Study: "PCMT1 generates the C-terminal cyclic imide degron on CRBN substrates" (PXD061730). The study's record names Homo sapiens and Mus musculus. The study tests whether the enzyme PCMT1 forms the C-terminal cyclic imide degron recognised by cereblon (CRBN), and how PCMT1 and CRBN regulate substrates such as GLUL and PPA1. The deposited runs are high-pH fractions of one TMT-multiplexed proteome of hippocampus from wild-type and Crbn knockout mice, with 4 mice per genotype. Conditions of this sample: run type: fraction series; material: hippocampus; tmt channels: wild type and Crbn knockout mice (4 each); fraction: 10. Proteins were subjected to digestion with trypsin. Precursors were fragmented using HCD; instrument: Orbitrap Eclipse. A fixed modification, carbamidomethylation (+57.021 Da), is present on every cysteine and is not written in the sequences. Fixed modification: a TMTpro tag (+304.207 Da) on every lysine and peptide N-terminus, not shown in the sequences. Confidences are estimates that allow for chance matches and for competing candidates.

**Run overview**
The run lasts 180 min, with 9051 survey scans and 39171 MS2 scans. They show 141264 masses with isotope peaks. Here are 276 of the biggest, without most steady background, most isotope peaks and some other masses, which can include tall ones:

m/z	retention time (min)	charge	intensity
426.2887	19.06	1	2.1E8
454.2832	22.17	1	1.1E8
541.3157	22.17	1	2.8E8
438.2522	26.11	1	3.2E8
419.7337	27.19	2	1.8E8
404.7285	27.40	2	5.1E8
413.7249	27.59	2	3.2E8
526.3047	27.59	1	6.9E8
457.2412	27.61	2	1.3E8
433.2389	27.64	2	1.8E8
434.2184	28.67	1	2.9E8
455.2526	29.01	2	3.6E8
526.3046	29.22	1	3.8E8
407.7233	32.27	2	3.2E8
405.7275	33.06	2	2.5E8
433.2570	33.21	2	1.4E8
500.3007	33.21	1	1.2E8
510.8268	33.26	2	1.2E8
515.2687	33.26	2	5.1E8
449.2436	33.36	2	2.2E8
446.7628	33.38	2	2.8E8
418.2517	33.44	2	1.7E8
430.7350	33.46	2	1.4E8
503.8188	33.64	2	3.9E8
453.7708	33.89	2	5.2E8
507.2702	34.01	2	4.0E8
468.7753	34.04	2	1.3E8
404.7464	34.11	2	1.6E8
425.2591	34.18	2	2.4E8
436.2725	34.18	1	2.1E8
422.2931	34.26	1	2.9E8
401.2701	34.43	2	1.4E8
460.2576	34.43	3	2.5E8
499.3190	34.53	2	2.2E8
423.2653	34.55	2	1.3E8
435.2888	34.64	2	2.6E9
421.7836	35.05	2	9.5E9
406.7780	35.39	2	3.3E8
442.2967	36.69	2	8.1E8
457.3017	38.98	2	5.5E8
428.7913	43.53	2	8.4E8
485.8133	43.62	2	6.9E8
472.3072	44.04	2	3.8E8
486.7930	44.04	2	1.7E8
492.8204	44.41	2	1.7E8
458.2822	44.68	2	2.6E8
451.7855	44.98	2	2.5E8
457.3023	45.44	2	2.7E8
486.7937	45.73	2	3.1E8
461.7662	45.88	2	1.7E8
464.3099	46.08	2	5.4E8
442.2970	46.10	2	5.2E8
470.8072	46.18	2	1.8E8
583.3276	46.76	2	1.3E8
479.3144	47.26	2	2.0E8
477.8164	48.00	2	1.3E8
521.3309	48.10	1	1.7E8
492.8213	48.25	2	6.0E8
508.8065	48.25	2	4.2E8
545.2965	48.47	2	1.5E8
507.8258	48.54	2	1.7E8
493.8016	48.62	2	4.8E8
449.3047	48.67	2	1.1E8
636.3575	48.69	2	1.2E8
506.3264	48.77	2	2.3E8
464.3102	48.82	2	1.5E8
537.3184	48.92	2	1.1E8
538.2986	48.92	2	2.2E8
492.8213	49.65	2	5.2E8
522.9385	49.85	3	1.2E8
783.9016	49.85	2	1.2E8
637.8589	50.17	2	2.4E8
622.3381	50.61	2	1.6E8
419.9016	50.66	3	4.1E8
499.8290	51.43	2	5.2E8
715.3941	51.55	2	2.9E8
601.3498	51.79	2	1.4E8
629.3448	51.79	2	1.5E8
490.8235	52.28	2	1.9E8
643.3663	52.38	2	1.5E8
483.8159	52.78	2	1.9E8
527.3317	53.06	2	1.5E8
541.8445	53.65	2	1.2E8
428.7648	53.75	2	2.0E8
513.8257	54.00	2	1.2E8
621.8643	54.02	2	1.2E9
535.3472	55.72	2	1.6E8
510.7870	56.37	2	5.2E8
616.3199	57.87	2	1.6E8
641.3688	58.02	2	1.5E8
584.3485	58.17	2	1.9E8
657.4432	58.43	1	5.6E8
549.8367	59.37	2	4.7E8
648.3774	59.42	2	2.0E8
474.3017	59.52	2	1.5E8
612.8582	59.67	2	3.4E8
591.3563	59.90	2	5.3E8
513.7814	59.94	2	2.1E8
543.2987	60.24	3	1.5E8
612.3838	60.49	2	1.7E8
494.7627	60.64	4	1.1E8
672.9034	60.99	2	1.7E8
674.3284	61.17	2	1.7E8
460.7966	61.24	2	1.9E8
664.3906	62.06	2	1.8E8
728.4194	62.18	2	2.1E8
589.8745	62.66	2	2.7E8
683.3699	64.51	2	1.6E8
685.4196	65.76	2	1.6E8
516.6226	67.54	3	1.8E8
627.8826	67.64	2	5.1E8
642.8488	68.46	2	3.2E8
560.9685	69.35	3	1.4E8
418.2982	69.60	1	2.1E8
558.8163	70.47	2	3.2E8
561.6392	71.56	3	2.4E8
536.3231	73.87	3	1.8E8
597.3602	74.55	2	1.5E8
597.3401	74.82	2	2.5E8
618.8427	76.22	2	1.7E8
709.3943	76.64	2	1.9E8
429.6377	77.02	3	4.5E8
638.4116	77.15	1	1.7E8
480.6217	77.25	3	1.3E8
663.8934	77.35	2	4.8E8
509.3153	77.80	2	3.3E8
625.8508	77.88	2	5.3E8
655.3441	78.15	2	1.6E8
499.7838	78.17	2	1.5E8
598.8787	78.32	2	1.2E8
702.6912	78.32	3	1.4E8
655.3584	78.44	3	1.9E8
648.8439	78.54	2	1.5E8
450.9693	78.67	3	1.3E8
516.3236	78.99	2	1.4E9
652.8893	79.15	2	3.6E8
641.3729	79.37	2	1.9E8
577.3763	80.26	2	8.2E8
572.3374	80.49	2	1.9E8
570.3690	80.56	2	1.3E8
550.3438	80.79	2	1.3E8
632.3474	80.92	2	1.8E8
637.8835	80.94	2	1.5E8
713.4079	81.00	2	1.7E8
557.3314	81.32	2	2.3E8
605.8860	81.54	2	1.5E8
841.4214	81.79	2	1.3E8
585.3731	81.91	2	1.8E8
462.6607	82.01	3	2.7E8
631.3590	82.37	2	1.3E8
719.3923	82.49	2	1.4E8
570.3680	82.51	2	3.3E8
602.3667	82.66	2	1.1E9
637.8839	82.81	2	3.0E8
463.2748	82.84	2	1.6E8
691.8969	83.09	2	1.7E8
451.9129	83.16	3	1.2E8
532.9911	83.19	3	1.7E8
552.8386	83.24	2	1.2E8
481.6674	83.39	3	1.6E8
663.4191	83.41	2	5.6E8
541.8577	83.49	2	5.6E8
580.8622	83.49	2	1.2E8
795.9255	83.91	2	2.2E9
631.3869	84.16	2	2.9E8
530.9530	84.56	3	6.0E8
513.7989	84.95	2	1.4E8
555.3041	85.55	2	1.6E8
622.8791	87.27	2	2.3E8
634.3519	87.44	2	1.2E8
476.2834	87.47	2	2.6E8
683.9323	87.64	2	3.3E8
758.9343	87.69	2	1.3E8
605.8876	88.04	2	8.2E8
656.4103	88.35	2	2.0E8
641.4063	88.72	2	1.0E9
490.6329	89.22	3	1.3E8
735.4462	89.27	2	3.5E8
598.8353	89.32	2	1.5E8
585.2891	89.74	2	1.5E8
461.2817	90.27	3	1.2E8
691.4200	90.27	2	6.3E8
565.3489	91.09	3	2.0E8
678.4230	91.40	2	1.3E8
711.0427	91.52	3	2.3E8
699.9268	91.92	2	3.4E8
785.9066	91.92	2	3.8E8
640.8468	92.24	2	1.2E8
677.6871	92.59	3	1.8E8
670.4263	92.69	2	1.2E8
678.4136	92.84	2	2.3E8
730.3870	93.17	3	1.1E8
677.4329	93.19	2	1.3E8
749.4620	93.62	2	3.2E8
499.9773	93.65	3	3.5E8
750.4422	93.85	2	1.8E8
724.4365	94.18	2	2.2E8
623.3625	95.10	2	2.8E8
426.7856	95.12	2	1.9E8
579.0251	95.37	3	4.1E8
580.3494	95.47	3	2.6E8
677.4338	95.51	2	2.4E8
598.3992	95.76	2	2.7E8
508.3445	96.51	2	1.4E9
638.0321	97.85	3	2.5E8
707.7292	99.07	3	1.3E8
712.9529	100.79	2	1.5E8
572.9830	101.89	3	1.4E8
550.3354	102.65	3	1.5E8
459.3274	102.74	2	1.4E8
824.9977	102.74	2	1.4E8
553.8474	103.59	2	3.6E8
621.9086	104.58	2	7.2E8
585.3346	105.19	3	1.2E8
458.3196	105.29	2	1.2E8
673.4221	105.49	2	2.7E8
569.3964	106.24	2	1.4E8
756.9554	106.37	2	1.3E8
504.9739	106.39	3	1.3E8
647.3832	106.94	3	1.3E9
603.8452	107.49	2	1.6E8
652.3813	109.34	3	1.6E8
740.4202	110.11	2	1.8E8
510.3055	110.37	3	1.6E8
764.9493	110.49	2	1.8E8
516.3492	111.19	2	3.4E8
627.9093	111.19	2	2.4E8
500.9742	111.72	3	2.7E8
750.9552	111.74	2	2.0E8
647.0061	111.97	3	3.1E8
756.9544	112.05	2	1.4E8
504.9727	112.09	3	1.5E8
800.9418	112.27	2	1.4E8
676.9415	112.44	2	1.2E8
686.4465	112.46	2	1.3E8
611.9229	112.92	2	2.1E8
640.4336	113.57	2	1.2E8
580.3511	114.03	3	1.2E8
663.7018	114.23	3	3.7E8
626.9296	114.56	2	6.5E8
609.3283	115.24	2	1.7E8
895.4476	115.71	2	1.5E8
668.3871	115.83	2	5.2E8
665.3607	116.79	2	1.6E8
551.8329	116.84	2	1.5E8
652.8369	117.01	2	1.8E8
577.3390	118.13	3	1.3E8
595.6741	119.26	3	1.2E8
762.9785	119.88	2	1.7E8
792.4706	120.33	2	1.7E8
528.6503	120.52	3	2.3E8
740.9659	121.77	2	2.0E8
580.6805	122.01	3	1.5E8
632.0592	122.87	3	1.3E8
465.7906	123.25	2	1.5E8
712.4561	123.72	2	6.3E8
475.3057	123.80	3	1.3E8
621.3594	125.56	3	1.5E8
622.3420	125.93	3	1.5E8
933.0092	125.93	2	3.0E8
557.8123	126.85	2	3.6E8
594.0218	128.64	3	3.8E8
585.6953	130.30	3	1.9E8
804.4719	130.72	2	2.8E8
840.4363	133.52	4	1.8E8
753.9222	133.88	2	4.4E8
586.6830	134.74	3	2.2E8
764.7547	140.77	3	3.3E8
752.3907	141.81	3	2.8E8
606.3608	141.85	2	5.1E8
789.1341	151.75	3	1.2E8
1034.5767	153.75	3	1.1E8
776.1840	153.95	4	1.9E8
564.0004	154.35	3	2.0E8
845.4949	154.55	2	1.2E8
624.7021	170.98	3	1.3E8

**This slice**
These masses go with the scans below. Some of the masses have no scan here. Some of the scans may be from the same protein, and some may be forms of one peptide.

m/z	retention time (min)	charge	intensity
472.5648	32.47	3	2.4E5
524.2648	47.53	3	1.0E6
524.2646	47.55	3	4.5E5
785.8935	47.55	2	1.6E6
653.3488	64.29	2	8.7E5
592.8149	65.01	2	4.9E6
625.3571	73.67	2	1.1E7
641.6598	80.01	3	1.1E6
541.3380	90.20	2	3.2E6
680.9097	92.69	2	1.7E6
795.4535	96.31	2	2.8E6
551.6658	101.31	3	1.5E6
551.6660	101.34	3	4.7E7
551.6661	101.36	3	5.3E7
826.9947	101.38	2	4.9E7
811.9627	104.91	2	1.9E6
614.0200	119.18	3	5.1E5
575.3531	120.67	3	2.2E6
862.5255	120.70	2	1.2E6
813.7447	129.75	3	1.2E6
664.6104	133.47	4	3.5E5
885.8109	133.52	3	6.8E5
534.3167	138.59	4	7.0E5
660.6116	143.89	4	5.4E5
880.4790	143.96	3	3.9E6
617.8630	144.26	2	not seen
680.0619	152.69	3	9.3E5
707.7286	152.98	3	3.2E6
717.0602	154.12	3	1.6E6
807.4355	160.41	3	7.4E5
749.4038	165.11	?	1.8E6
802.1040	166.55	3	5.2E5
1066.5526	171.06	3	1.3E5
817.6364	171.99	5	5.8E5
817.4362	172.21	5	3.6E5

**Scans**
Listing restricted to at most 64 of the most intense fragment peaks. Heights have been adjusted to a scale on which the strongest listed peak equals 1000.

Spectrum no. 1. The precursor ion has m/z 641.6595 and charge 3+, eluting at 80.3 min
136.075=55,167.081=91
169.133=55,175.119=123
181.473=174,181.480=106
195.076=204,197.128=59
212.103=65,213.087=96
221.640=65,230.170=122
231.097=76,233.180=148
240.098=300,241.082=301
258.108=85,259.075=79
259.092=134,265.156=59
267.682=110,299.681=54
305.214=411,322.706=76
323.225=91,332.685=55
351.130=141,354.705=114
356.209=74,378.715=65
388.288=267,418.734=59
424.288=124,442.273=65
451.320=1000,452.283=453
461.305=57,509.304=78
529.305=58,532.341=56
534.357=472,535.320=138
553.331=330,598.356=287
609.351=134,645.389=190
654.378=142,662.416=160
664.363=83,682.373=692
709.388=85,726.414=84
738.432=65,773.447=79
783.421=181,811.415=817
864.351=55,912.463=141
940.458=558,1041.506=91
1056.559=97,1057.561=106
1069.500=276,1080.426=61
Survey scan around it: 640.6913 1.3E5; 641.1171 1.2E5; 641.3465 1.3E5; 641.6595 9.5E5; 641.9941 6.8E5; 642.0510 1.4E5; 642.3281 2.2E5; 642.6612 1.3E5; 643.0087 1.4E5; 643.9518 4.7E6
Matched peaks: 451.320 y1+ +K | 598.356 y2+ +M[Oxidation] | 299.681 y2++ | 726.414 y3+ +Q | 452.283 b1+ +F | 553.331 b2+ +T | 682.373 b3+ +E | 811.415 b4+ +E | 940.458 b5+ +E | 1069.500 b6+ +E | 534.357 y2-CH4SO+ | 267.682 y2-CH4SO++ | 662.416 y3-CH4SO+ | 709.388 y3-NH3+ | 535.320 b2-H2O+ | 664.363 b3-H2O+ | 424.288 a1+ | 654.378 a3+ | 783.421 a4+ | 912.463 a5+ | 1041.506 a6+ | 213.087 TE-H2O internal | 231.097 TE internal | 240.098 EQ-H2O internal | 241.082 EE-H2O internal | 258.108 EQ internal | 259.092 EE internal | 305.214 cleaved tag
Top hit: FTEEEEQQM[Oxidation]K (confidence 99%)
Protein: Proline dehydrogenase 1, mitochondrial (Prodh, Q9WU79)

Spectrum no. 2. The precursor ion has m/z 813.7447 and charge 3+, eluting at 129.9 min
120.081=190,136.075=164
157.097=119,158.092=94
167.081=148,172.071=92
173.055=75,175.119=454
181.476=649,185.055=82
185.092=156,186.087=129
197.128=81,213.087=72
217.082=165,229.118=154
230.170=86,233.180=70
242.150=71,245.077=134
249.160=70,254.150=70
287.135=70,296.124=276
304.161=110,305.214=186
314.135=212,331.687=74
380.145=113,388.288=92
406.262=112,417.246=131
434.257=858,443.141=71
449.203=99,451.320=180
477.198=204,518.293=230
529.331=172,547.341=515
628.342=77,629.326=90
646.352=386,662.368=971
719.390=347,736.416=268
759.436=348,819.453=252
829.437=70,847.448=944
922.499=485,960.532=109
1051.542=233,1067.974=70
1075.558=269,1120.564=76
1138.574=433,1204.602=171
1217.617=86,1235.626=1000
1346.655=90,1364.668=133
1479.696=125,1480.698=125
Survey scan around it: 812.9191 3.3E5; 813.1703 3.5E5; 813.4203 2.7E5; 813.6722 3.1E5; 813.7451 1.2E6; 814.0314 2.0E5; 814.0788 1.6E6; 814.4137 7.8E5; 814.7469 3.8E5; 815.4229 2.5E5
Matched peaks: 175.119 y1+ +R | 304.161 y2+ +E | 417.246 y3+ +L | 518.293 y4+ +T | 646.352 y5+ +Q | 759.436 y6+ +I | 922.499 y7+ +Y | 1051.542 y8+ +E | 1138.574 y9+ +S | 1235.626 y10+ +P | 1364.668 y11+ +E | 1479.696 y12+ +D | 434.257 b1+ +E | 547.341 b2+ +L | 662.368 b3+ +D | 719.390 b4+ +G | 847.448 b5+ +Q | 960.532 b6+ +L | 1075.558 b7+ +D | 1204.602 b8+ +E | 158.092 y1-NH3+ | 287.135 y2-NH3+ | 628.342 y5-H2O+ | 629.326 y5-NH3+ | 1120.564 y9-H2O+ | 1217.617 y10-H2O+ | 1346.655 y11-H2O+ | 529.331 b2-H2O+ | 829.437 b5-H2O+ | 406.262 a1+ | 819.453 a5+ | 157.097 PS-CO internal | 167.081 PS-H2O internal | 173.055 DG internal | 185.092 PS internal | 186.087 GQ internal | 217.082 SE internal | 229.118 LD internal | 242.150 QL internal | 245.077 DE internal | 296.124 EPS-H2O internal | 314.135 EPS internal | 380.145 SEY internal | 477.198 PSEY internal | 136.075 immonium Y | 305.214 cleaved tag | 1480.698 y12+ isotope
Top hit: ELDGQLDEPSEYIQTLER (confidence 99%)
Protein: Nuclear pore complex protein Nup98-Nup96 (Nup98, Q6PFD9)

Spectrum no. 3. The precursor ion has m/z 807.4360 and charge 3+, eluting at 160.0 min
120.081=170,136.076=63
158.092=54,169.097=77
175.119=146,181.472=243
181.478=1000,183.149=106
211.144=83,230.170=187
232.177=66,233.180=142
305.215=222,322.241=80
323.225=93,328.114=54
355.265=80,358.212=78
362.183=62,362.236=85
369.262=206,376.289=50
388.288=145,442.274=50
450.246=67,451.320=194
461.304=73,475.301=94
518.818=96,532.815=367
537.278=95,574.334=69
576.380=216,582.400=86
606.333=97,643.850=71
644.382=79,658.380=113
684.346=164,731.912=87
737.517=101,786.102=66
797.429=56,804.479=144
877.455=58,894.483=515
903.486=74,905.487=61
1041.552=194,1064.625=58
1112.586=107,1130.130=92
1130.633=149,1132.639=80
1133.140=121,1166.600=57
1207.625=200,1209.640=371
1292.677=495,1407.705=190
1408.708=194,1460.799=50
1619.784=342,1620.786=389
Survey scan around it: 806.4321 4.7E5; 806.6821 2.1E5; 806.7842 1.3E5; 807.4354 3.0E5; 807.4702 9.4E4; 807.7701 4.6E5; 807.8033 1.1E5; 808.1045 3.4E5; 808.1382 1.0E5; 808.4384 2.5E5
Matched peaks: 175.119 y1+ +R | 450.246 y4+ +AFG | 537.278 y5+ +S | 684.346 y6+ +F | 797.429 y7+ +L | 894.483 y8+ +P | 1041.552 y9+ +F | 1112.586 y10+ +A | 1209.640 y11+ +P | 737.517 b1+ +K | 369.262 b1++ | 475.301 b3++ +PD | 1064.625 b4+ +D | 532.815 b4++ | 606.333 b5++ +M[Oxidation] | 158.092 y1-NH3+ | 362.183 y3-NH3+ | 877.455 y8-NH3+ | 1292.677 y12-CH4SO+ | 1407.705 y13-CH4SO+ | 1619.784 y15-CH4SO+ | 786.102 prec-CH4SO+++ | 328.114 PDD internal | 358.212 FPL internal | 120.081 immonium F | 305.215 cleaved tag | 1408.708 y13-CH4SO+ isotope | 1620.786 y15-CH4SO+ isotope
Top hit: KPDDM[Oxidation]PAFPLFSAFGR (confidence 99%)
Protein: Choline transporter-like protein 2 (Slc44a2, Q8BY89)

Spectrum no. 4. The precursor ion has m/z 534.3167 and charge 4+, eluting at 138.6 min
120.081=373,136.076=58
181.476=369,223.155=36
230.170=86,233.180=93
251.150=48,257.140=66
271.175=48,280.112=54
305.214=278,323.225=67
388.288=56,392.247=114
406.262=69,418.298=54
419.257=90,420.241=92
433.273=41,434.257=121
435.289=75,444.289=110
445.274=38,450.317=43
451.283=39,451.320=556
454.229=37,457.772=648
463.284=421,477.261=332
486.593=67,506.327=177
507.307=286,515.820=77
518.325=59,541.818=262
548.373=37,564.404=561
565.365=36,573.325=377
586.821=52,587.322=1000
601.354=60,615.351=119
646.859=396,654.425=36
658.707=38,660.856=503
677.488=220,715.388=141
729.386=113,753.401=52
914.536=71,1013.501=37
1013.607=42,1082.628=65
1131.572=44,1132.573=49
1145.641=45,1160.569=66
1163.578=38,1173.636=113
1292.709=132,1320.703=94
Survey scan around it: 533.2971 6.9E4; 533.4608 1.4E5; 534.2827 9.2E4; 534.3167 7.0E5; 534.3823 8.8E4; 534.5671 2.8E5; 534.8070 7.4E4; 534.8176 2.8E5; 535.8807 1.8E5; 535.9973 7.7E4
Matched peaks: 451.320 y1+ +K | 564.404 y2+ +L | 677.488 y3+ +L | 914.536 b5+ | 457.772 b5++ | 1013.607 b6+ +V | 507.307 b6++ | 1173.636 b7+ +C | 587.322 b7++ | 1320.703 b8+ +F | 660.856 b8++ | 729.386 b9++ +H | 486.593 b9+++ | 271.175 b2-NH3++ | 654.425 b3-NH3+ | 1145.641 a7+ | 1292.709 a8+ | 223.155 HL-CO internal | 251.150 HL internal | 454.229 PLQD internal | 120.081 immonium F | 305.214 cleaved tag
Top hit: RPLQDVCFHLLK (confidence 99%)
Protein: Nuclear pore complex protein Nup98-Nup96 (Nup98, Q6PFD9)

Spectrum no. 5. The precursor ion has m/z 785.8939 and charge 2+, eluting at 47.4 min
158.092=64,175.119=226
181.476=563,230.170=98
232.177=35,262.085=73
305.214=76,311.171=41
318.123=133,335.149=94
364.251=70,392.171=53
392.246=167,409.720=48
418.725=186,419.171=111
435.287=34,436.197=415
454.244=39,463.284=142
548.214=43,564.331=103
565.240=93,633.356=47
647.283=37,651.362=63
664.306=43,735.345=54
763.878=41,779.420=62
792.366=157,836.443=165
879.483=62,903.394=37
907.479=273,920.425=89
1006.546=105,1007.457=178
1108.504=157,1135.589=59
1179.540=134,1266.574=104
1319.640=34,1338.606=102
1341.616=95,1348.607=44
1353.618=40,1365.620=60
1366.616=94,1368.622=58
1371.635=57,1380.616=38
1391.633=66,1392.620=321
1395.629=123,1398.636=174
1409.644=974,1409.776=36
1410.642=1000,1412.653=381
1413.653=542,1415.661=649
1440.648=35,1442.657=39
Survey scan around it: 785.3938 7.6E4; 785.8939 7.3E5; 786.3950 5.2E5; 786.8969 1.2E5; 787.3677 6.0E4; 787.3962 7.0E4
Matched peaks: 175.119 y1+ +R | 335.149 y2+ +C | 436.197 y3+ +T | 565.240 y4+ +E | 664.306 y5+ +V | 735.345 y6+ +A | 792.366 y7+ +G | 920.425 y8+ +Q | 1007.457 y9+ +S | 1108.504 y10+ +T | 1179.540 y11+ +A | 392.246 b1+ +S | 463.284 b2+ +A | 564.331 b3+ +T | 651.362 b4+ +S | 779.420 b5+ +Q | 836.443 b6+ +G | 907.479 b7+ +A | 1006.546 b8+ +V | 1135.589 b9+ +E | 158.092 y1-NH3+ | 318.123 y2-NH3+ | 419.171 y3-NH3+ | 548.214 y4-NH3+ | 647.283 y5-NH3+ | 903.394 y8-NH3+ | 633.356 b4-H2O+ | 364.251 a1+ | 435.287 a2+ | 879.483 a7+ | 305.214 cleaved tag
Top hit: SATSQGAVETCR (confidence 99%)
Protein: NAC-alpha domain-containing protein 1 (Nacad, Q5SWP3)

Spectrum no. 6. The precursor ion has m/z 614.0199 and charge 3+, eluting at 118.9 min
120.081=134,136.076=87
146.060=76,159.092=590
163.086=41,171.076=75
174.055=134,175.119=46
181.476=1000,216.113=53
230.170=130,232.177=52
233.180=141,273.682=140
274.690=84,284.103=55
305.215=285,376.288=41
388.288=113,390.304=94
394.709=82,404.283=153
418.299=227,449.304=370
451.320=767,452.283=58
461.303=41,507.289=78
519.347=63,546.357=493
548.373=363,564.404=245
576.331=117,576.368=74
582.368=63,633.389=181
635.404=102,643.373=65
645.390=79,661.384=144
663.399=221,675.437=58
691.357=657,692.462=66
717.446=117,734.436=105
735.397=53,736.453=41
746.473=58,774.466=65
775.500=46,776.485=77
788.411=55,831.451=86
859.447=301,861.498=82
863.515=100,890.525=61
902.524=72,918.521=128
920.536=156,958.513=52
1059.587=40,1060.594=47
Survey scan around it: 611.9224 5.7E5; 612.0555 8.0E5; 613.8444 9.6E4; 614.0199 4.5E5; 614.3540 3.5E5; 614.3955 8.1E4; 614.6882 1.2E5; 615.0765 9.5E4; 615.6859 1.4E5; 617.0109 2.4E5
Matched peaks: 451.320 y1+ +K | 548.373 y2+ +P | 274.690 y2++ | 776.485 y4+ +DL | 863.515 y5+ +S | 418.299 b1+ +I | 546.357 b2+ +Q | 390.304 a1+ | 305.215 cleaved tag
Top hit: IQM[Oxidation]INGSDLPK (confidence 95%)
Protein: Protein LTV1 homolog (LTV1, Q96GA3, Homo sapiens)

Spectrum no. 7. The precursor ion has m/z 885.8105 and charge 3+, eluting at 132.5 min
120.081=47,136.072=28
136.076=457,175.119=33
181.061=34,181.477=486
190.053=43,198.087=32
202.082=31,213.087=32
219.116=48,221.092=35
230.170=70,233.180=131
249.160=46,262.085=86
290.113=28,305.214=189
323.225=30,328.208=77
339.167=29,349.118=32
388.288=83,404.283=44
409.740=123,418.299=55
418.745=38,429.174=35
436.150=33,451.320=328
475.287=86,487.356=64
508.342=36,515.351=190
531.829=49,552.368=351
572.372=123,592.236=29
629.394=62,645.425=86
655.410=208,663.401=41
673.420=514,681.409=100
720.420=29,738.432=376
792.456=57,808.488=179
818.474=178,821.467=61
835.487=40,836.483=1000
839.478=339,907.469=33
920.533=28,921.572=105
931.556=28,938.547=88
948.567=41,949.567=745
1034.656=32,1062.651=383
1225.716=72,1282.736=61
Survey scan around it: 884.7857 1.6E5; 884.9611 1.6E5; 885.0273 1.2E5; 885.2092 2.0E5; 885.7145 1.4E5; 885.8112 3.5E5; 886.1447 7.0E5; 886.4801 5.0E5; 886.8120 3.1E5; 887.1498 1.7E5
Matched peaks: 451.320 y1+ +K | 552.368 y2+ +T | 681.409 y3+ +E | 738.432 y4+ +G | 839.478 y5+ +T | 938.547 y6+ +V | 515.351 b2+ +PL | 572.372 b3+ +G | 673.420 b4+ +T | 836.483 b5+ +Y | 949.567 b6+ +I | 1062.651 b7+ +L | 1225.716 b8+ +Y | 1282.736 b9+ +G | 663.401 y3-H2O+ | 720.420 y4-H2O+ | 821.467 y5-H2O+ | 920.533 y6-H2O+ | 655.410 b4-H2O+ | 818.474 b5-H2O+ | 931.556 b6-H2O+ | 487.356 a2+ | 645.425 a4+ | 808.488 a5+ | 921.572 a6+ | 1034.656 a7+ | 202.082 SN internal | 221.092 YG internal | 262.085 NM[Oxidation] internal | 349.118 SNM[Oxidation] internal | 436.150 SSNM[Oxidation] internal | 136.076 immonium Y | 305.214 cleaved tag
Top hit: PLGTYILYGSSNM[Oxidation]VTGETK (confidence 95%)
Protein: Synaptic vesicle membrane protein VAT-1 homolog-like (Vat1l, Q80TB8)

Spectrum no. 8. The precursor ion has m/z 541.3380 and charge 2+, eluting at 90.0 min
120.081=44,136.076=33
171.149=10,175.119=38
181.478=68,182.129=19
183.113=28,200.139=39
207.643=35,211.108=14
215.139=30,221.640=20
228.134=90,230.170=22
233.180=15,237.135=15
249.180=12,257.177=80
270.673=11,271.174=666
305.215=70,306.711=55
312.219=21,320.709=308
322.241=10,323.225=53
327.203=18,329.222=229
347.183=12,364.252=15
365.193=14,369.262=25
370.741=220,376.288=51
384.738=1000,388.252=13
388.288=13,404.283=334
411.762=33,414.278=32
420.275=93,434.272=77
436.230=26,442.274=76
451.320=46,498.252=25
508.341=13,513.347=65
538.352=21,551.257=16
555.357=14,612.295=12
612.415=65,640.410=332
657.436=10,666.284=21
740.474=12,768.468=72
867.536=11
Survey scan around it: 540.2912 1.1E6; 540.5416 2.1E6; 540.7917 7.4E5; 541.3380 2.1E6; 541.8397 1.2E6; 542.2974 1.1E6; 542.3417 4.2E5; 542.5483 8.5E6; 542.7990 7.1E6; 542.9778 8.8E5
Matched peaks: 215.139 y2+ +VP | 404.283 b1+ +V | 640.410 b3+ +HV | 768.468 b4+ +Q | 384.738 b4++ | 867.536 b5+ +V | 434.272 b5++ | 376.288 a1+ | 513.347 a2+ | 612.415 a3+ | 740.474 a4+ | 200.139 VQ-CO internal | 228.134 VQ internal | 237.135 HV internal | 327.203 VQV internal | 365.193 HVQ internal | 305.215 cleaved tag
Top hit: VHVQVVP (confidence 35%); else other (confidence 65%)
Protein: Sulfite oxidase, mitochondrial (Suox, Q8R086), if the peptide is right

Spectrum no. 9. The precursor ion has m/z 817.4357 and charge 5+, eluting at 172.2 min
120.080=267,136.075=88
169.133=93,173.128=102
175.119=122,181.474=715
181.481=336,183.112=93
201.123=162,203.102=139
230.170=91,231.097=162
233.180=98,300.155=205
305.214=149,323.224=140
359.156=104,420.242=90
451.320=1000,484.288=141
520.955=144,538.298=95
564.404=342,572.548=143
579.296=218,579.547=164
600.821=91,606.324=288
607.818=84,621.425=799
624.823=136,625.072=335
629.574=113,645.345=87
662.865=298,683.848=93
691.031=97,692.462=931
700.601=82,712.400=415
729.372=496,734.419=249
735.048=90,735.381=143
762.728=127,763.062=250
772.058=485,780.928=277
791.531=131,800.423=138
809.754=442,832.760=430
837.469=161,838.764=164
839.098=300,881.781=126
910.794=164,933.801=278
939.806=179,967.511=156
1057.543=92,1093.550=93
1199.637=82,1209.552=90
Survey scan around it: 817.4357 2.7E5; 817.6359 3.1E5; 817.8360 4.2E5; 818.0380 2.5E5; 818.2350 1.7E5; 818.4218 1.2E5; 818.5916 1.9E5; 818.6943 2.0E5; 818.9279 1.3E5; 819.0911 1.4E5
Matched peaks: 451.320 y1+ +K | 564.404 y2+ +L | 621.425 y3+ +G | 692.462 y4+ +A | 791.531 y5+ +V | 420.242 b1+ +D | 484.288 b3++ +KD | 606.324 b5++ +ED | 662.865 b6++ +L | 712.400 b7++ +V | 780.928 b8++ +H | 520.955 b8+++ | 837.469 b9++ +I | 967.511 b11++ +ME | 645.345 b11+++ | 691.031 b12+++ +H | 1093.550 b13++ +D | 729.372 b13+++ | 772.058 b14+++ +Q | 809.754 b15+++ +L | 838.764 b16+++ +S | 173.128 LS-CO internal | 183.112 LS-H2O internal | 201.123 LS internal | 203.102 TE-CO internal | 231.097 TE internal | 359.156 TEQ internal | 120.080 immonium F | 305.214 cleaved tag | 839.098 b16+++ isotope
Top hit: DKDEDLVHIMEHDQLSFSSVTEQVAGLK (confidence 99%)
Protein: Potassium channel subfamily K member 1 (Kcnk1, O08581)

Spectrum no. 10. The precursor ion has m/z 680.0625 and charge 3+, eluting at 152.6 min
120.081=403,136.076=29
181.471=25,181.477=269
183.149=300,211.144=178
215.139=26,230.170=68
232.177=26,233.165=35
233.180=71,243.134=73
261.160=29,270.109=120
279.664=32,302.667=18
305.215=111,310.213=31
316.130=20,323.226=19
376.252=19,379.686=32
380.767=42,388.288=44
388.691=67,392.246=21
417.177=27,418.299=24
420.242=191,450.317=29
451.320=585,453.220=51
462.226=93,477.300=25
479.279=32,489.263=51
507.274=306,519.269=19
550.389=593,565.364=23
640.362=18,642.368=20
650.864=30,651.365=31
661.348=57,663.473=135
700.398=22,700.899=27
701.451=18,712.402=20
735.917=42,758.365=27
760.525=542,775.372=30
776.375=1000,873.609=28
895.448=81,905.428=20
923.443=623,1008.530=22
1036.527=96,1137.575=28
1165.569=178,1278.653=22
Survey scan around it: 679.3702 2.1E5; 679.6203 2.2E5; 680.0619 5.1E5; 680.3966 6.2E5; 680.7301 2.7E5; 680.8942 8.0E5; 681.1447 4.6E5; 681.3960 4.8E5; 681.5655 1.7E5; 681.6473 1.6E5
Matched peaks: 451.320 y1+ +K | 550.389 y2+ +V | 663.473 y3+ +I | 760.525 y4+ +P | 380.767 y4++ | 873.609 y5+ +L | 420.242 b1+ +D | 507.274 b2+ +S | 661.348 b4+ +PG | 776.375 b5+ +D | 923.443 b6+ +F | 1036.527 b7+ +L | 1165.569 b8+ +E | 1278.653 b9+ +L | 489.263 b2-H2O+ | 758.365 b5-H2O+ | 905.428 b6-H2O+ | 392.246 a1+ | 479.279 a2+ | 895.448 a6+ | 1008.530 a7+ | 1137.575 a8+ | 183.149 LP-CO internal | 211.144 LP internal | 215.139 LE-CO internal | 233.165 FL-CO internal | 243.134 LE internal | 261.160 FL internal | 270.109 PGD internal | 310.213 PIV internal | 417.177 PGDF internal | 120.081 immonium F | 305.215 cleaved tag
Top hit: DSPGDFLELPIVK (confidence 99%)
Protein: Nuclear pore complex protein Nup98-Nup96 (Nup98, Q6PFD9)

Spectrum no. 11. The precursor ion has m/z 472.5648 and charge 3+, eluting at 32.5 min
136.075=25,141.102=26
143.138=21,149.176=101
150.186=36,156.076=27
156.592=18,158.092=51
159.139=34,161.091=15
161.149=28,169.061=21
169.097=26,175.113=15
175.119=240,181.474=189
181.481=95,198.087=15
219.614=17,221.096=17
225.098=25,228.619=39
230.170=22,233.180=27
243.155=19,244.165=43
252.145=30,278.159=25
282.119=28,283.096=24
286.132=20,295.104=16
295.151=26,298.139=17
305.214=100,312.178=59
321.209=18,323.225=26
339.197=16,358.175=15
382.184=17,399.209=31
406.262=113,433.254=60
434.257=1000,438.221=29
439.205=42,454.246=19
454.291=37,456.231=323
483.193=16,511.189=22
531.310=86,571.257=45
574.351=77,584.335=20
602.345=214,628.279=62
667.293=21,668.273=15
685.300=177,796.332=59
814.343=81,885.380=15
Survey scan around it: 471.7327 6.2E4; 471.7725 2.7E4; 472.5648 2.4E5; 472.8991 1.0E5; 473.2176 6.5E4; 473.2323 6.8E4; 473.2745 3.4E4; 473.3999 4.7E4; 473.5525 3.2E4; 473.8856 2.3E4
Matched peaks: 175.119 y1+ +R | 312.178 y2+ +H | 156.592 y2++ | 399.209 y3+ +S | 456.231 y4+ +G | 228.619 y4++ | 571.257 y5+ +D | 286.132 y5++ | 628.279 y6+ +G | 685.300 y7+ +G | 814.343 y8+ +E | 885.380 y9+ +A | 434.257 b1+ +E | 531.310 b2+ +P | 602.345 b3+ +A | 158.092 y1-NH3+ | 295.151 y2-NH3+ | 382.184 y3-NH3+ | 438.221 y4-H2O+ | 439.205 y4-NH3+ | 219.614 y4-H2O++ | 667.293 y7-H2O+ | 668.273 y7-NH3+ | 796.332 y8-H2O+ | 584.335 b3-H2O+ | 406.262 a1+ | 574.351 a3+ | 141.102 PA-CO internal | 169.097 PA internal | 225.098 SH internal | 282.119 GSH internal | 298.139 PAE internal | 305.214 cleaved tag
Top hit: EPAEGGDGSHR (confidence 99%)
Protein: Synaptic vesicle membrane protein VAT-1 homolog-like (Vat1l, Q80TB8)

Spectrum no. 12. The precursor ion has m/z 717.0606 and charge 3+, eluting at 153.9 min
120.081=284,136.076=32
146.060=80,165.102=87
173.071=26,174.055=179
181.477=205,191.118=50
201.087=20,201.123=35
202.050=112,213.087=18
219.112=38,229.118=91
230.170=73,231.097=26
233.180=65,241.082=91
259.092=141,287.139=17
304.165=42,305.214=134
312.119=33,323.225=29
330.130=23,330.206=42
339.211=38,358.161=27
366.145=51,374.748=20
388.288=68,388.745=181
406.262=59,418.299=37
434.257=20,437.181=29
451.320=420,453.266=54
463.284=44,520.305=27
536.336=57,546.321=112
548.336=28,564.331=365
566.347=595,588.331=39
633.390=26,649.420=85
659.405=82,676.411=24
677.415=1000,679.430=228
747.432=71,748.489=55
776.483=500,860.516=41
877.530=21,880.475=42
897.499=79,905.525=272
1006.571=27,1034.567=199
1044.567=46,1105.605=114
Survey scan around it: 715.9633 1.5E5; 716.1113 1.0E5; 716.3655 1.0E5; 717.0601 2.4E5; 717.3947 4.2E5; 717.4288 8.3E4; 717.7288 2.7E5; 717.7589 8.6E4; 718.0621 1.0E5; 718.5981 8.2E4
Matched peaks: 451.320 y1+ +K | 566.347 y2+ +D | 679.430 y3+ +I | 897.499 y4+ +W[Dioxidation] | 1044.567 y5+ +F | 406.262 b1+ +T | 463.284 b2+ +G | 564.331 b3+ +T | 677.415 b4+ +L | 776.483 b5+ +V | 905.525 b6+ +E | 1034.567 b7+ +E | 1105.605 b8+ +A | 548.336 y2-H2O+ | 880.475 y4-NH3+ | 546.321 b3-H2O+ | 659.405 b4-H2O+ | 536.336 a3+ | 649.420 a4+ | 748.489 a5+ | 877.530 a6+ | 1006.571 a7+ | 191.118 AF-CO internal | 201.087 EA internal | 201.123 VE-CO internal | 219.112 AF internal | 229.118 VE internal | 231.097 EE-CO internal | 241.082 EE-H2O internal | 259.092 EE internal | 312.119 EEA-H2O internal | 330.130 EEA internal | 358.161 VEE internal | 366.145 FW[Dioxidation] internal | 437.181 AFW[Dioxidation] internal | 120.081 immonium F | 305.214 cleaved tag
Top hit: TGTLVEEAFW[Dioxidation]IDK (confidence 90%)
Protein: Apoptotic chromatin condensation inducer in the nucleus (Acin1, Q9JIX8)

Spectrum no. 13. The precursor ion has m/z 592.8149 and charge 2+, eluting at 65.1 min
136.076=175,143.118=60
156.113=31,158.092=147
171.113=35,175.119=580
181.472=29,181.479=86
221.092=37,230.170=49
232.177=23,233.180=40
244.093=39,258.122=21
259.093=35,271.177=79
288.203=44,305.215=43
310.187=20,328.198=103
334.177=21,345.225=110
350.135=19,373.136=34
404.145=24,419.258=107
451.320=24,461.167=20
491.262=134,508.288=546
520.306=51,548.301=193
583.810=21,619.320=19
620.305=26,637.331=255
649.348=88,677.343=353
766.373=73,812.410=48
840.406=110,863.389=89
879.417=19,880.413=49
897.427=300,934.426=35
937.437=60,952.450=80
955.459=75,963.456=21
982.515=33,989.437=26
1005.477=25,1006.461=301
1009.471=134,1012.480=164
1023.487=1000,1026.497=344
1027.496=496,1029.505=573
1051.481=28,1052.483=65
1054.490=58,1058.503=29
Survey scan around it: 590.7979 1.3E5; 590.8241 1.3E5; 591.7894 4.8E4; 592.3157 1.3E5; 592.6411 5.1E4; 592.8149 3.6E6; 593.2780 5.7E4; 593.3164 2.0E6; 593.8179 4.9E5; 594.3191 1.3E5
Matched peaks: 175.119 y1+ +R | 288.203 y2+ +L | 345.225 y3+ +G | 508.288 y4+ +Y | 637.331 y5+ +E | 766.373 y6+ +E | 419.258 b1+ +N | 548.301 b2+ +E | 677.343 b3+ +E | 840.406 b4+ +Y | 897.427 b5+ +G | 158.092 y1-NH3+ | 271.177 y2-NH3+ | 328.198 y3-NH3+ | 491.262 y4-NH3+ | 619.320 y5-H2O+ | 620.305 y5-NH3+ | 879.417 b5-H2O+ | 520.306 a2+ | 649.348 a3+ | 812.410 a4+ | 583.810 prec-H2O++ | 143.118 GL-CO internal | 171.113 GL internal | 221.092 YG internal | 259.093 EE internal | 334.177 YGL internal | 350.135 EYG internal | 136.076 immonium Y | 305.215 cleaved tag
Top hit: NEEYGLR (confidence 99%)
Protein: Tight junction protein 1 (Tjp1, P39447) (or a close relative)

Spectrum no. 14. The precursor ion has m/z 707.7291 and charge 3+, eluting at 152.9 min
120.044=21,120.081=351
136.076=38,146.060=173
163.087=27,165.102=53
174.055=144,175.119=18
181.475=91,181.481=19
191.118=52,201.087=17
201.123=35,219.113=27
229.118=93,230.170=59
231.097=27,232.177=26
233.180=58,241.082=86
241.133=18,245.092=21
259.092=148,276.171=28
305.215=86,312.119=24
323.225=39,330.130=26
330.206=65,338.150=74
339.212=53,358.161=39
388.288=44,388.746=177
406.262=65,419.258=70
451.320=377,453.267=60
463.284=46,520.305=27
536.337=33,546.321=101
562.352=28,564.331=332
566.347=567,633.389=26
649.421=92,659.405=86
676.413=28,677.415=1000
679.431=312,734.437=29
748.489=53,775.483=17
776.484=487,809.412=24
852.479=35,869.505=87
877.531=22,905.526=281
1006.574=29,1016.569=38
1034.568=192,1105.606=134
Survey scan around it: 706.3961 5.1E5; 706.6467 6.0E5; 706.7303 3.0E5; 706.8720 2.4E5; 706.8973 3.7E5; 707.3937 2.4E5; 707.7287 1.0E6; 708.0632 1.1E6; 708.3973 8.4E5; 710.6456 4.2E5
Compared with scan 12, the neutral mass is about 27.99 Da lighter. Shared peaks include that scan's b4+, b5+, b6+, b7+, b8+, y1+, y2+ and y3+. Moved by the same mass: that scan's y4+ to 869.505, y5+ to 1016.569.
Matched peaks: 451.320 y1+ +K | 566.347 y2+ +D | 679.431 y3+ +I | 869.505 y4+ +W[Trp->Kynurenin] | 1016.569 y5+ +F | 406.262 b1+ +T | 463.284 b2+ +G | 564.331 b3+ +T | 677.415 b4+ +L | 776.484 b5+ +V | 905.526 b6+ +E | 1034.568 b7+ +E | 1105.606 b8+ +A | 852.479 y4-NH3+ | 546.321 b3-H2O+ | 659.405 b4-H2O+ | 536.337 a3+ | 649.421 a4+ | 748.489 a5+ | 877.531 a6+ | 1006.574 a7+ | 191.118 AF-CO internal | 201.087 EA internal | 201.123 VE-CO internal | 219.113 AF internal | 229.118 VE internal | 231.097 EE-CO internal | 241.082 EE-H2O internal | 259.092 EE internal | 312.119 EEA-H2O internal | 330.130 EEA internal | 338.150 FW[Trp->Kynurenin] internal | 358.161 VEE internal | 120.081 immonium F | 305.215 cleaved tag
Top hit: TGTLVEEAFW[Trp->Kynurenin]IDK (confidence 90%)
Protein: Apoptotic chromatin condensation inducer in the nucleus (Acin1, Q9JIX8)

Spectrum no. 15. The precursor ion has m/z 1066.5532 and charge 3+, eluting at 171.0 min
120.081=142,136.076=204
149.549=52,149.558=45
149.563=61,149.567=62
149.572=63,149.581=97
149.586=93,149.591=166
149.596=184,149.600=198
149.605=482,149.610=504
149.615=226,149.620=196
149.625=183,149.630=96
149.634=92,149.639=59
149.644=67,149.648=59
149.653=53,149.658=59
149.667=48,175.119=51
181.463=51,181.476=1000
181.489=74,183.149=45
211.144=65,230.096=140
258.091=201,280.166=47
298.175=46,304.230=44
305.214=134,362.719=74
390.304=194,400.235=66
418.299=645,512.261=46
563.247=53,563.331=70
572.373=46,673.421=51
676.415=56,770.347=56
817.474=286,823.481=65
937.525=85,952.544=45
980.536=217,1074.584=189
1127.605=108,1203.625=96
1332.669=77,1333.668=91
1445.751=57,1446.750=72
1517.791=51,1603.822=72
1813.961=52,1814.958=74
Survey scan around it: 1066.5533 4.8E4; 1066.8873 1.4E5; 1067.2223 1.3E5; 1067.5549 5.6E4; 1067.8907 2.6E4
Matched peaks: 175.119 y1+ +R | 563.331 y4+ +FQL | 676.415 y5+ +L | 823.481 y6+ +F | 937.525 y7+ +N | 1074.584 y8+ +H | 1203.625 y9+ +E | 1332.669 y10+ +E | 1445.751 y11+ +L | 1603.822 y13+ +SA | 1813.961 y15+ +PL | 418.299 b1+ +L | 572.373 b3+ +PG | 673.421 b4+ +T | 817.474 b6+ +SG | 980.536 b7+ +Y | 1127.605 b8+ +F | 390.304 a1+ | 952.544 a7+ | 280.166 PLS-H2O internal | 298.175 PLS internal | 512.261 HNFL internal | 563.247 PGTSGY internal | 120.081 immonium F | 136.076 immonium Y | 305.214 cleaved tag | 1333.668 y10+ isotope | 1446.750 y11+ isotope | 1814.958 y15+ isotope
Top hit: LPGTSGYFPCPLSALEEHNFLFQLR (confidence 99%)
Protein: Trafficking protein particle complex subunit 14 (Trappc14, Q3UTZ3)

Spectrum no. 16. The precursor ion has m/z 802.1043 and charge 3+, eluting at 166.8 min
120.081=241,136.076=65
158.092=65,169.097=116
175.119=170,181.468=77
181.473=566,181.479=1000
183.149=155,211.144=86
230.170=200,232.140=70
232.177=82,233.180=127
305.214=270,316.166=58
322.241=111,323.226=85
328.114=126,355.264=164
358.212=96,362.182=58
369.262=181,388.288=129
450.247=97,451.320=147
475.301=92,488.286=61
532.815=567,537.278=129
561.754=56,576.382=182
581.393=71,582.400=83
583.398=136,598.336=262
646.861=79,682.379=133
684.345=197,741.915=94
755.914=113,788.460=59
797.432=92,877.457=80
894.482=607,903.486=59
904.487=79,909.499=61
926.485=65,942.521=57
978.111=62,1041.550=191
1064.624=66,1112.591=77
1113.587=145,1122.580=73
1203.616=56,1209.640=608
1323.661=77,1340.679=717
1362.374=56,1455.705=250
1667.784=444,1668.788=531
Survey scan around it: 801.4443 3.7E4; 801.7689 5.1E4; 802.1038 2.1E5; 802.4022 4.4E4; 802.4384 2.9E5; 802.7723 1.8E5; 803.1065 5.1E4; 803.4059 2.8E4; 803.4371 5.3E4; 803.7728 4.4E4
Relative to scan 3, this peptide measures about 16.00 Da lighter. Shared peaks include that scan's y4+, y5+, y6+, y7+, y8+, y9+, y10+ and y11+. Moved by the same mass, divided by the ion's charge: that scan's b5++ to 598.336.
Matched peaks: 175.119 y1+ +R | 232.140 y2+ +G | 450.247 y4+ +AF | 537.278 y5+ +S | 684.345 y6+ +F | 797.432 y7+ +L | 894.482 y8+ +P | 1041.550 y9+ +F | 1112.591 y10+ +A | 1209.640 y11+ +P | 1340.679 y12+ +M | 1455.705 y13+ +D | 1667.784 y15+ +PD | 369.262 b1++ +K | 475.301 b3++ +PD | 1064.624 b4+ +D | 532.815 b4++ | 598.336 b5++ +M | 646.861 b6++ +P | 682.379 b7++ +A | 755.914 b8++ +F | 158.092 y1-NH3+ | 362.182 y3-NH3+ | 877.457 y8-NH3+ | 1323.661 y12-NH3+ | 169.097 PA internal | 183.149 PL-CO internal | 211.144 PL internal | 316.166 PAF internal | 328.114 PDD internal | 358.212 FPL internal | 120.081 immonium F | 305.214 cleaved tag | 1668.788 y15+ isotope
Top hit: KPDDMPAFPLFSAFGR (confidence 99%)
Protein: Choline transporter-like protein 2 (Slc44a2, Q8BY89)

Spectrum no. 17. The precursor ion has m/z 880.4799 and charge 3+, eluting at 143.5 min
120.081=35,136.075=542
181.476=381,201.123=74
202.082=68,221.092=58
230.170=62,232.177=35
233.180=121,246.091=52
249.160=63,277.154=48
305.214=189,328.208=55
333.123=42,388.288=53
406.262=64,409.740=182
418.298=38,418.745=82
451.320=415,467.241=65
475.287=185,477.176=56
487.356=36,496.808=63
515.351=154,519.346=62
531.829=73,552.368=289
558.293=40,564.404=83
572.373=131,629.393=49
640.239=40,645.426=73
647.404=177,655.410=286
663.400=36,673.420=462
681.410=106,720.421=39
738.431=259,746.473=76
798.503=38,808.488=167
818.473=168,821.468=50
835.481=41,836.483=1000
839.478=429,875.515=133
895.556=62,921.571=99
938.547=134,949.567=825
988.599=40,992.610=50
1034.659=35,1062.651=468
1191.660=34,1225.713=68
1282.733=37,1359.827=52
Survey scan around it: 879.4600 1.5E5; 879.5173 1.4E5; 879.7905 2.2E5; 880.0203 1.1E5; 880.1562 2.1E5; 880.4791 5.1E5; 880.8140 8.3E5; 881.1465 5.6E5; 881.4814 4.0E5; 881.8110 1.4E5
Compared with scan 7, this peptide measures about 15.99 Da lighter. The peaks in common include that scan's b8+, b9+, y1+, y2+, y3+, y4+, y5+ and y6+.
Matched peaks: 451.320 y1+ +K | 552.368 y2+ +T | 681.410 y3+ +E | 738.431 y4+ +G | 839.478 y5+ +T | 938.547 y6+ +V | 515.351 b2+ +PL | 572.373 b3+ +G | 673.420 b4+ +T | 836.483 b5+ +Y | 949.567 b6+ +I | 1062.651 b7+ +L | 1225.713 b8+ +Y | 1282.733 b9+ +G | 663.400 y3-H2O+ | 720.421 y4-H2O+ | 821.468 y5-H2O+ | 655.410 b4-H2O+ | 818.473 b5-H2O+ | 487.356 a2+ | 645.426 a4+ | 808.488 a5+ | 921.571 a6+ | 1034.659 a7+ | 201.123 VT internal | 202.082 SN internal | 221.092 YG internal | 246.091 NM internal | 249.160 YI-CO internal | 277.154 YI internal | 333.123 SNM internal | 136.075 immonium Y | 305.214 cleaved tag
Top hit: PLGTYILYGSSNMVTGETK (confidence 98%)
Protein: Synaptic vesicle membrane protein VAT-1 homolog-like (Vat1l, Q80TB8)

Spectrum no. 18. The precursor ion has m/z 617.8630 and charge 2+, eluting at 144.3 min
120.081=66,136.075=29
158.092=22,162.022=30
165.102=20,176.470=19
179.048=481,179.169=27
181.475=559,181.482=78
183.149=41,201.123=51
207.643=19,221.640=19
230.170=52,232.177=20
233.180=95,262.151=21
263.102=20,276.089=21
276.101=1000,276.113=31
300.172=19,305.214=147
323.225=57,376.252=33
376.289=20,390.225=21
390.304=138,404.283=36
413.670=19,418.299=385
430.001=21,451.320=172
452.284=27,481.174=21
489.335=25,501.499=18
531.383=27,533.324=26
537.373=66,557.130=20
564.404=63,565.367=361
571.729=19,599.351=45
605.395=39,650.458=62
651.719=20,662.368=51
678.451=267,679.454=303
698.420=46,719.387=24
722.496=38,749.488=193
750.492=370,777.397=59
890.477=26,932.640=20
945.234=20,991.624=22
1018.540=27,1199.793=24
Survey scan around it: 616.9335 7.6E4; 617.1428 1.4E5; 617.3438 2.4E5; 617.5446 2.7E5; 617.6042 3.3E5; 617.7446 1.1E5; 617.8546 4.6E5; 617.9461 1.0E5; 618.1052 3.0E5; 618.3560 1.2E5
Matched peaks: 179.048 y1+ +C | 276.101 y2+ +P | 418.299 b1+ +L | 565.367 b2+ +F | 678.451 b3+ +L | 749.488 b4+ +A | 390.304 a1+ | 537.373 a2+ | 650.458 a3+ | 120.081 immonium F | 305.214 cleaved tag
Top hit: LFLAPLPC (confidence 98%)
Protein: Arf-GAP with GTPase, ANK repeat and PH domain-containing protein 1 (Agap1, Q8BXK8) (or a close relative)

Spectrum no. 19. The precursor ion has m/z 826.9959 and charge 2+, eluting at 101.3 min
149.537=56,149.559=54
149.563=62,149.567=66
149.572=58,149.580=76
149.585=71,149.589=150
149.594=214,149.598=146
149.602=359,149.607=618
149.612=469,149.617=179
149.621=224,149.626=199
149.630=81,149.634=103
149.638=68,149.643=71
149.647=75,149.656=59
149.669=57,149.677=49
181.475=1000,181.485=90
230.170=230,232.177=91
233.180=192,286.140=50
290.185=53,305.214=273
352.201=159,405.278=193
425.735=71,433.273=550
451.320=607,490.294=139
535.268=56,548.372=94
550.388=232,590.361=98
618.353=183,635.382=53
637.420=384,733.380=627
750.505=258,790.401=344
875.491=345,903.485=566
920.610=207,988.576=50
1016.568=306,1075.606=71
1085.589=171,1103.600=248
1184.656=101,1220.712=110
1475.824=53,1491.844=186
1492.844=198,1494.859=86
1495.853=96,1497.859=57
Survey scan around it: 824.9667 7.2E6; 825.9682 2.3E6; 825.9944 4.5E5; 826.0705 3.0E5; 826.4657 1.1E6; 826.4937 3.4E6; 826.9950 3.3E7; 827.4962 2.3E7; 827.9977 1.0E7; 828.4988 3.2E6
Matched peaks: 451.320 y1+ +K | 550.388 y2+ +V | 637.420 y3+ +S | 750.505 y4+ +L | 920.610 y6+ +GL | 1220.712 y9+ +GQD | 433.273 b1+ +Q | 490.294 b2+ +G | 618.353 b3+ +Q | 733.380 b4+ +D | 790.401 b5+ +G | 903.485 b6+ +L | 1016.568 b7+ +L | 1103.600 b8+ +S | 1085.589 b8-H2O+ | 1184.656 b9-H2O+ | 405.278 a1+ | 590.361 a3+ | 875.491 a6+ | 988.576 a7+ | 1075.606 a8+ | 286.140 DGL internal | 305.214 cleaved tag
Top hit: QGQDGLLSVK (confidence 99%)
Protein: Endoplasmic reticulum resident protein 29 (Erp29, P57759)

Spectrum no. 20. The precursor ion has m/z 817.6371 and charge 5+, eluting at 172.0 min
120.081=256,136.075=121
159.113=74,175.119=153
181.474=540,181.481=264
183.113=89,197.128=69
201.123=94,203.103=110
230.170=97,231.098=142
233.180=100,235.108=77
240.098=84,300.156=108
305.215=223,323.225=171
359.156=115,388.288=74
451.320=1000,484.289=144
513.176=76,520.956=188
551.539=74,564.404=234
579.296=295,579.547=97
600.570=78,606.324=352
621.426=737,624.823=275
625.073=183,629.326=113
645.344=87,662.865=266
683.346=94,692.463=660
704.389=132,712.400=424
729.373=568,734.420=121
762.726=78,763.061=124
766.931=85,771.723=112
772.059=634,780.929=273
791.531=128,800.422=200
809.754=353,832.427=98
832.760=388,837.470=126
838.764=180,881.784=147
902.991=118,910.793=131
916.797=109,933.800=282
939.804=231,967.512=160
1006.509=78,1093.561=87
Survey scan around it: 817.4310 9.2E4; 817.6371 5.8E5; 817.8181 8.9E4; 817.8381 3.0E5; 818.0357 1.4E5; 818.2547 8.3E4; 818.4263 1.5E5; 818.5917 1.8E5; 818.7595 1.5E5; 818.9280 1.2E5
Matched peaks: 451.320 y1+ +K | 564.404 y2+ +L | 621.426 y3+ +G | 692.463 y4+ +A | 791.531 y5+ +V | 484.289 b3++ +DKD | 606.324 b5++ +ED | 662.865 b6++ +L | 712.400 b7++ +V | 780.929 b8++ +H | 520.956 b8+++ | 837.470 b9++ +I | 902.991 b10++ +M | 967.512 b11++ +E | 645.344 b11+++ | 1093.561 b13++ +HD | 729.373 b13+++ | 772.059 b14+++ +Q | 809.754 b15+++ +L | 838.764 b16+++ +S | 916.797 b18+++ +FS | 183.113 LS-H2O internal | 201.123 LS internal | 203.103 TE-CO internal | 231.098 TE internal | 235.108 SF internal | 359.156 TEQ internal | 513.176 MEHD internal | 120.081 immonium F | 305.215 cleaved tag
Top hit: DKDEDLVHIMEHDQLSFSSVTEQVAGLK via the M+1 peak (confidence 99%)
Protein: Potassium channel subfamily K member 1 (Kcnk1, O08581)

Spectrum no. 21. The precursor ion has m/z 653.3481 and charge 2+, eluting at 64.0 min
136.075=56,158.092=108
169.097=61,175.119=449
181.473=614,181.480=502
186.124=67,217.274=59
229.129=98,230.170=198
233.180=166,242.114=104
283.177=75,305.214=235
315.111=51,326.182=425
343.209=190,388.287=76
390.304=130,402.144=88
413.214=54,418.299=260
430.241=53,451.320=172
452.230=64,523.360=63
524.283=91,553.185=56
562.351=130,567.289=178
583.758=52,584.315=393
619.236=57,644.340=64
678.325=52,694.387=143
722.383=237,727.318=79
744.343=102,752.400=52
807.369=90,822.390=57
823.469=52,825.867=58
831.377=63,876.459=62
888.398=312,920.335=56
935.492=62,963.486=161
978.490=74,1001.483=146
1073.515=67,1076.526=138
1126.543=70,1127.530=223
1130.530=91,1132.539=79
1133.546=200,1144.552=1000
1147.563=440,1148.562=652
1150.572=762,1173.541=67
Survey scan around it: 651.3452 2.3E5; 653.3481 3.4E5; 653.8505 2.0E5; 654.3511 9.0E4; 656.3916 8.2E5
Matched peaks: 175.119 y1+ +R | 343.209 y3+ +PA | 430.241 y4+ +S | 584.315 y6+ +PG | 744.343 y7+ +C | 831.377 y8+ +S | 888.398 y9+ +G | 418.299 b1+ +L | 562.351 b3+ +GS | 722.383 b4+ +C | 876.459 b6+ +PG | 963.486 b7+ +S | 158.092 y1-NH3+ | 229.129 y2-NH3+ | 326.182 y3-NH3+ | 413.214 y4-NH3+ | 567.289 y6-NH3+ | 727.318 y7-NH3+ | 390.304 a1+ | 694.387 a4+ | 935.492 a7+ | 644.340 prec-H2O++ | 242.114 PGS internal | 315.111 CPG internal | 402.144 GSCP internal | 305.214 cleaved tag
Top hit: LGSCPGSPAR (confidence 99%)
Protein: NAC-alpha domain-containing protein 1 (Nacad, Q5SWP3)

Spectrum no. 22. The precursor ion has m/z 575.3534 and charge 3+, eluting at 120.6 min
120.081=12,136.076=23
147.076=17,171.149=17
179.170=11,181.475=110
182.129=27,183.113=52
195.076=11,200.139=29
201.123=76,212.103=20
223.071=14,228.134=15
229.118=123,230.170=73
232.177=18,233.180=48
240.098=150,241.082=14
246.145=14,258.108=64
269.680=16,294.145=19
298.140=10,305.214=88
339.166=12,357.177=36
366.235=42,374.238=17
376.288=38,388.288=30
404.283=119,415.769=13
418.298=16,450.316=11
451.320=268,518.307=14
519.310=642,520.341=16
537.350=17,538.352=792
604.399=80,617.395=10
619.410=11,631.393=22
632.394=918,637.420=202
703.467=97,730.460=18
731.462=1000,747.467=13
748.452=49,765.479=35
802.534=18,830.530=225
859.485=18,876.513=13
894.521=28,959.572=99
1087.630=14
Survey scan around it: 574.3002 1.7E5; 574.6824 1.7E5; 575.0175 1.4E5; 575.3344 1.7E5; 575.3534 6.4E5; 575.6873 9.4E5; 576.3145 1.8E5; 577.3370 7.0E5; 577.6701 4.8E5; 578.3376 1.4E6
Matched peaks: 451.320 y1+ +K | 538.352 y2+ +S | 269.680 y2++ | 637.420 y3+ +V | 765.479 y4+ +Q | 894.521 y5+ +E | 404.283 b1+ +V | 519.310 b2+ +D | 632.394 b3+ +L | 731.462 b4+ +V | 830.530 b5+ +V | 959.572 b6+ +E | 1087.630 b7+ +Q | 520.341 y2-H2O+ | 619.410 y3-H2O+ | 747.467 y4-H2O+ | 748.452 y4-NH3+ | 374.238 y4-H2O++ | 876.513 y5-H2O+ | 376.288 a1+ | 604.399 a3+ | 703.467 a4+ | 802.534 a5+ | 200.139 QV-CO internal | 201.123 DL-CO internal | 228.134 QV internal | 229.118 DL internal | 240.098 EQ-H2O internal | 258.108 EQ internal | 339.166 VEQ-H2O internal | 357.177 VEQ internal | 305.214 cleaved tag
Top hit: VDLVVEQVSK (confidence 99%)
Protein: NAC-alpha domain-containing protein 1 (Nacad, Q5SWP3)

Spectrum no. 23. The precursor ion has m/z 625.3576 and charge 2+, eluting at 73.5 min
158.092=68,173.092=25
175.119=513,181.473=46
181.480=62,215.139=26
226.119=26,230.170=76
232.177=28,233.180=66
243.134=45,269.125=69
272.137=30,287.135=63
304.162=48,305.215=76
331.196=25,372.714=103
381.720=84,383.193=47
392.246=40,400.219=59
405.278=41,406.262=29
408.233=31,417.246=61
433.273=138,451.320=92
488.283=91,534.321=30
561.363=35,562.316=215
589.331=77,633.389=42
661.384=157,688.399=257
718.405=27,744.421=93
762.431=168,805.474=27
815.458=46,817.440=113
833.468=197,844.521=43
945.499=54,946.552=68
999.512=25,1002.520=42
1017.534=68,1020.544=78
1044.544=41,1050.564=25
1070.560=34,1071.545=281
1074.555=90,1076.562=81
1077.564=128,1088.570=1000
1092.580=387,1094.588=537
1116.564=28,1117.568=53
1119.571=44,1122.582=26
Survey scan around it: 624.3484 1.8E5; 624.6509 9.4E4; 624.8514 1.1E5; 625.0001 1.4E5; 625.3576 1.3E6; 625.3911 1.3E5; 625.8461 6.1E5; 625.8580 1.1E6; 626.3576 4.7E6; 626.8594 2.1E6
Matched peaks: 175.119 y1+ +R | 304.162 y2+ +E | 417.246 y3+ +L | 488.283 y4+ +A | 589.331 y5+ +T | 688.399 y6+ +V | 817.440 y7+ +E | 433.273 b1+ +Q | 562.316 b2+ +E | 661.384 b3+ +V | 762.431 b4+ +T | 833.468 b5+ +A | 946.552 b6+ +L | 158.092 y1-NH3+ | 287.135 y2-NH3+ | 400.219 y3-NH3+ | 744.421 b4-H2O+ | 815.458 b5-H2O+ | 405.278 a1+ | 534.321 a2+ | 633.389 a3+ | 805.474 a5+ | 305.215 cleaved tag
Top hit: QEVTALER (confidence 85%); else QEVTAIER (confidence 15%)
The sequence fits with Ile and with Leu.
Protein: Protein FAM114A2 (Fam114a2, Q8VE88)

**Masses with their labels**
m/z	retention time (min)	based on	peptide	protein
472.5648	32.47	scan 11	EPAEGGDGSHR	Vat1l
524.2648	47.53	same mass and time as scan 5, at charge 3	SATSQGAVETCR	Nacad
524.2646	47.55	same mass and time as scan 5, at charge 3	SATSQGAVETCR	Nacad
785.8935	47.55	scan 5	SATSQGAVETCR	Nacad
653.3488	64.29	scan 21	LGSCPGSPAR	Nacad
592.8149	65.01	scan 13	NEEYGLR	Tjp1 (or a close relative)
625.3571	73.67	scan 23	QEVTALER	Fam114a2
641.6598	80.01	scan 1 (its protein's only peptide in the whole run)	FTEEEEQQM[Oxidation]K	Prodh (rests on one peptide)
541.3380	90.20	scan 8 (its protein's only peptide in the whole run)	VHVQVVP (only a guess)	Suox, if the peptide is right (rests on one peptide)
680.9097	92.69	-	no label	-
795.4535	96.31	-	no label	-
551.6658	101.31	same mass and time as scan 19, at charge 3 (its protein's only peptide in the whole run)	QGQDGLLSVK	Erp29 (rests on one peptide)
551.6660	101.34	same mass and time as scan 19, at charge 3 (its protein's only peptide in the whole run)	QGQDGLLSVK	Erp29 (rests on one peptide)
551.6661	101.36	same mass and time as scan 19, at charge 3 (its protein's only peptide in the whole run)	QGQDGLLSVK	Erp29 (rests on one peptide)
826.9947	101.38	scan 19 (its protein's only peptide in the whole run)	QGQDGLLSVK	Erp29 (rests on one peptide)
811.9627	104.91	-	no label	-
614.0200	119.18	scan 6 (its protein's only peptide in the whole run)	IQM[Oxidation]INGSDLPK	LTV1 (rests on one peptide)
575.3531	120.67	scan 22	VDLVVEQVSK	Nacad
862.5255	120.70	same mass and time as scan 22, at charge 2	VDLVVEQVSK	Nacad
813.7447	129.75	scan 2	ELDGQLDEPSEYIQTLER	Nup98
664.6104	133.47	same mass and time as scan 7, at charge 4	PLGTYILYGSSNM[Oxidation]VTGETK	Vat1l
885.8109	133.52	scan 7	PLGTYILYGSSNM[Oxidation]VTGETK	Vat1l
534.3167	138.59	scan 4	RPLQDVCFHLLK	Nup98
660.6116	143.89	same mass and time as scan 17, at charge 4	PLGTYILYGSSNMVTGETK	Vat1l
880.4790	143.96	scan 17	PLGTYILYGSSNMVTGETK	Vat1l
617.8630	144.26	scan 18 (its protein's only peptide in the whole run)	LFLAPLPC	Agap1 (or a close relative) (rests on one peptide)
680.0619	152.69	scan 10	DSPGDFLELPIVK	Nup98
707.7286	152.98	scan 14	TGTLVEEAFW[Trp->Kynurenin]IDK	Acin1
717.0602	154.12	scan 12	TGTLVEEAFW[Dioxidation]IDK	Acin1
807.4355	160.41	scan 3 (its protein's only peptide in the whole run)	KPDDM[Oxidation]PAFPLFSAFGR	Slc44a2 (rests on one peptide)
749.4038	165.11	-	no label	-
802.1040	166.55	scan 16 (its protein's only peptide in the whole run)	KPDDMPAFPLFSAFGR	Slc44a2 (rests on one peptide)
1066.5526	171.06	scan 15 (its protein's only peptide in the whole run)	LPGTSGYFPCPLSALEEHNFLFQLR	Trappc14 (rests on one peptide)
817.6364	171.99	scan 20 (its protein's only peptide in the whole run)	DKDEDLVHIMEHDQLSFSSVTEQVAGLK via the M+1 peak	Kcnk1 (rests on one peptide)
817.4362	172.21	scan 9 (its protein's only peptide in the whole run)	DKDEDLVHIMEHDQLSFSSVTEQVAGLK	Kcnk1 (rests on one peptide)

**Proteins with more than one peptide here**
- Scans 2, 4 and 10: 3 peptides of Nuclear pore complex protein Nup98-Nup96 (Nup98, Q6PFD9). These scans cover residues 1254-1266, 1284-1301 and 1485-1496 of its 1816 residues.
- Scans 5, 21 and 22: 3 peptides of NAC-alpha domain-containing protein 1 (Nacad, Q5SWP3). These scans cover residues 573-582, 1025-1036 and 1071-1080 of its 1504 residues.
- Scans 7, 11 and 17: 2 peptides of Synaptic vesicle membrane protein VAT-1 homolog-like (Vat1l, Q80TB8). These scans cover residues 23-33 and 266-284 of its 417 residues.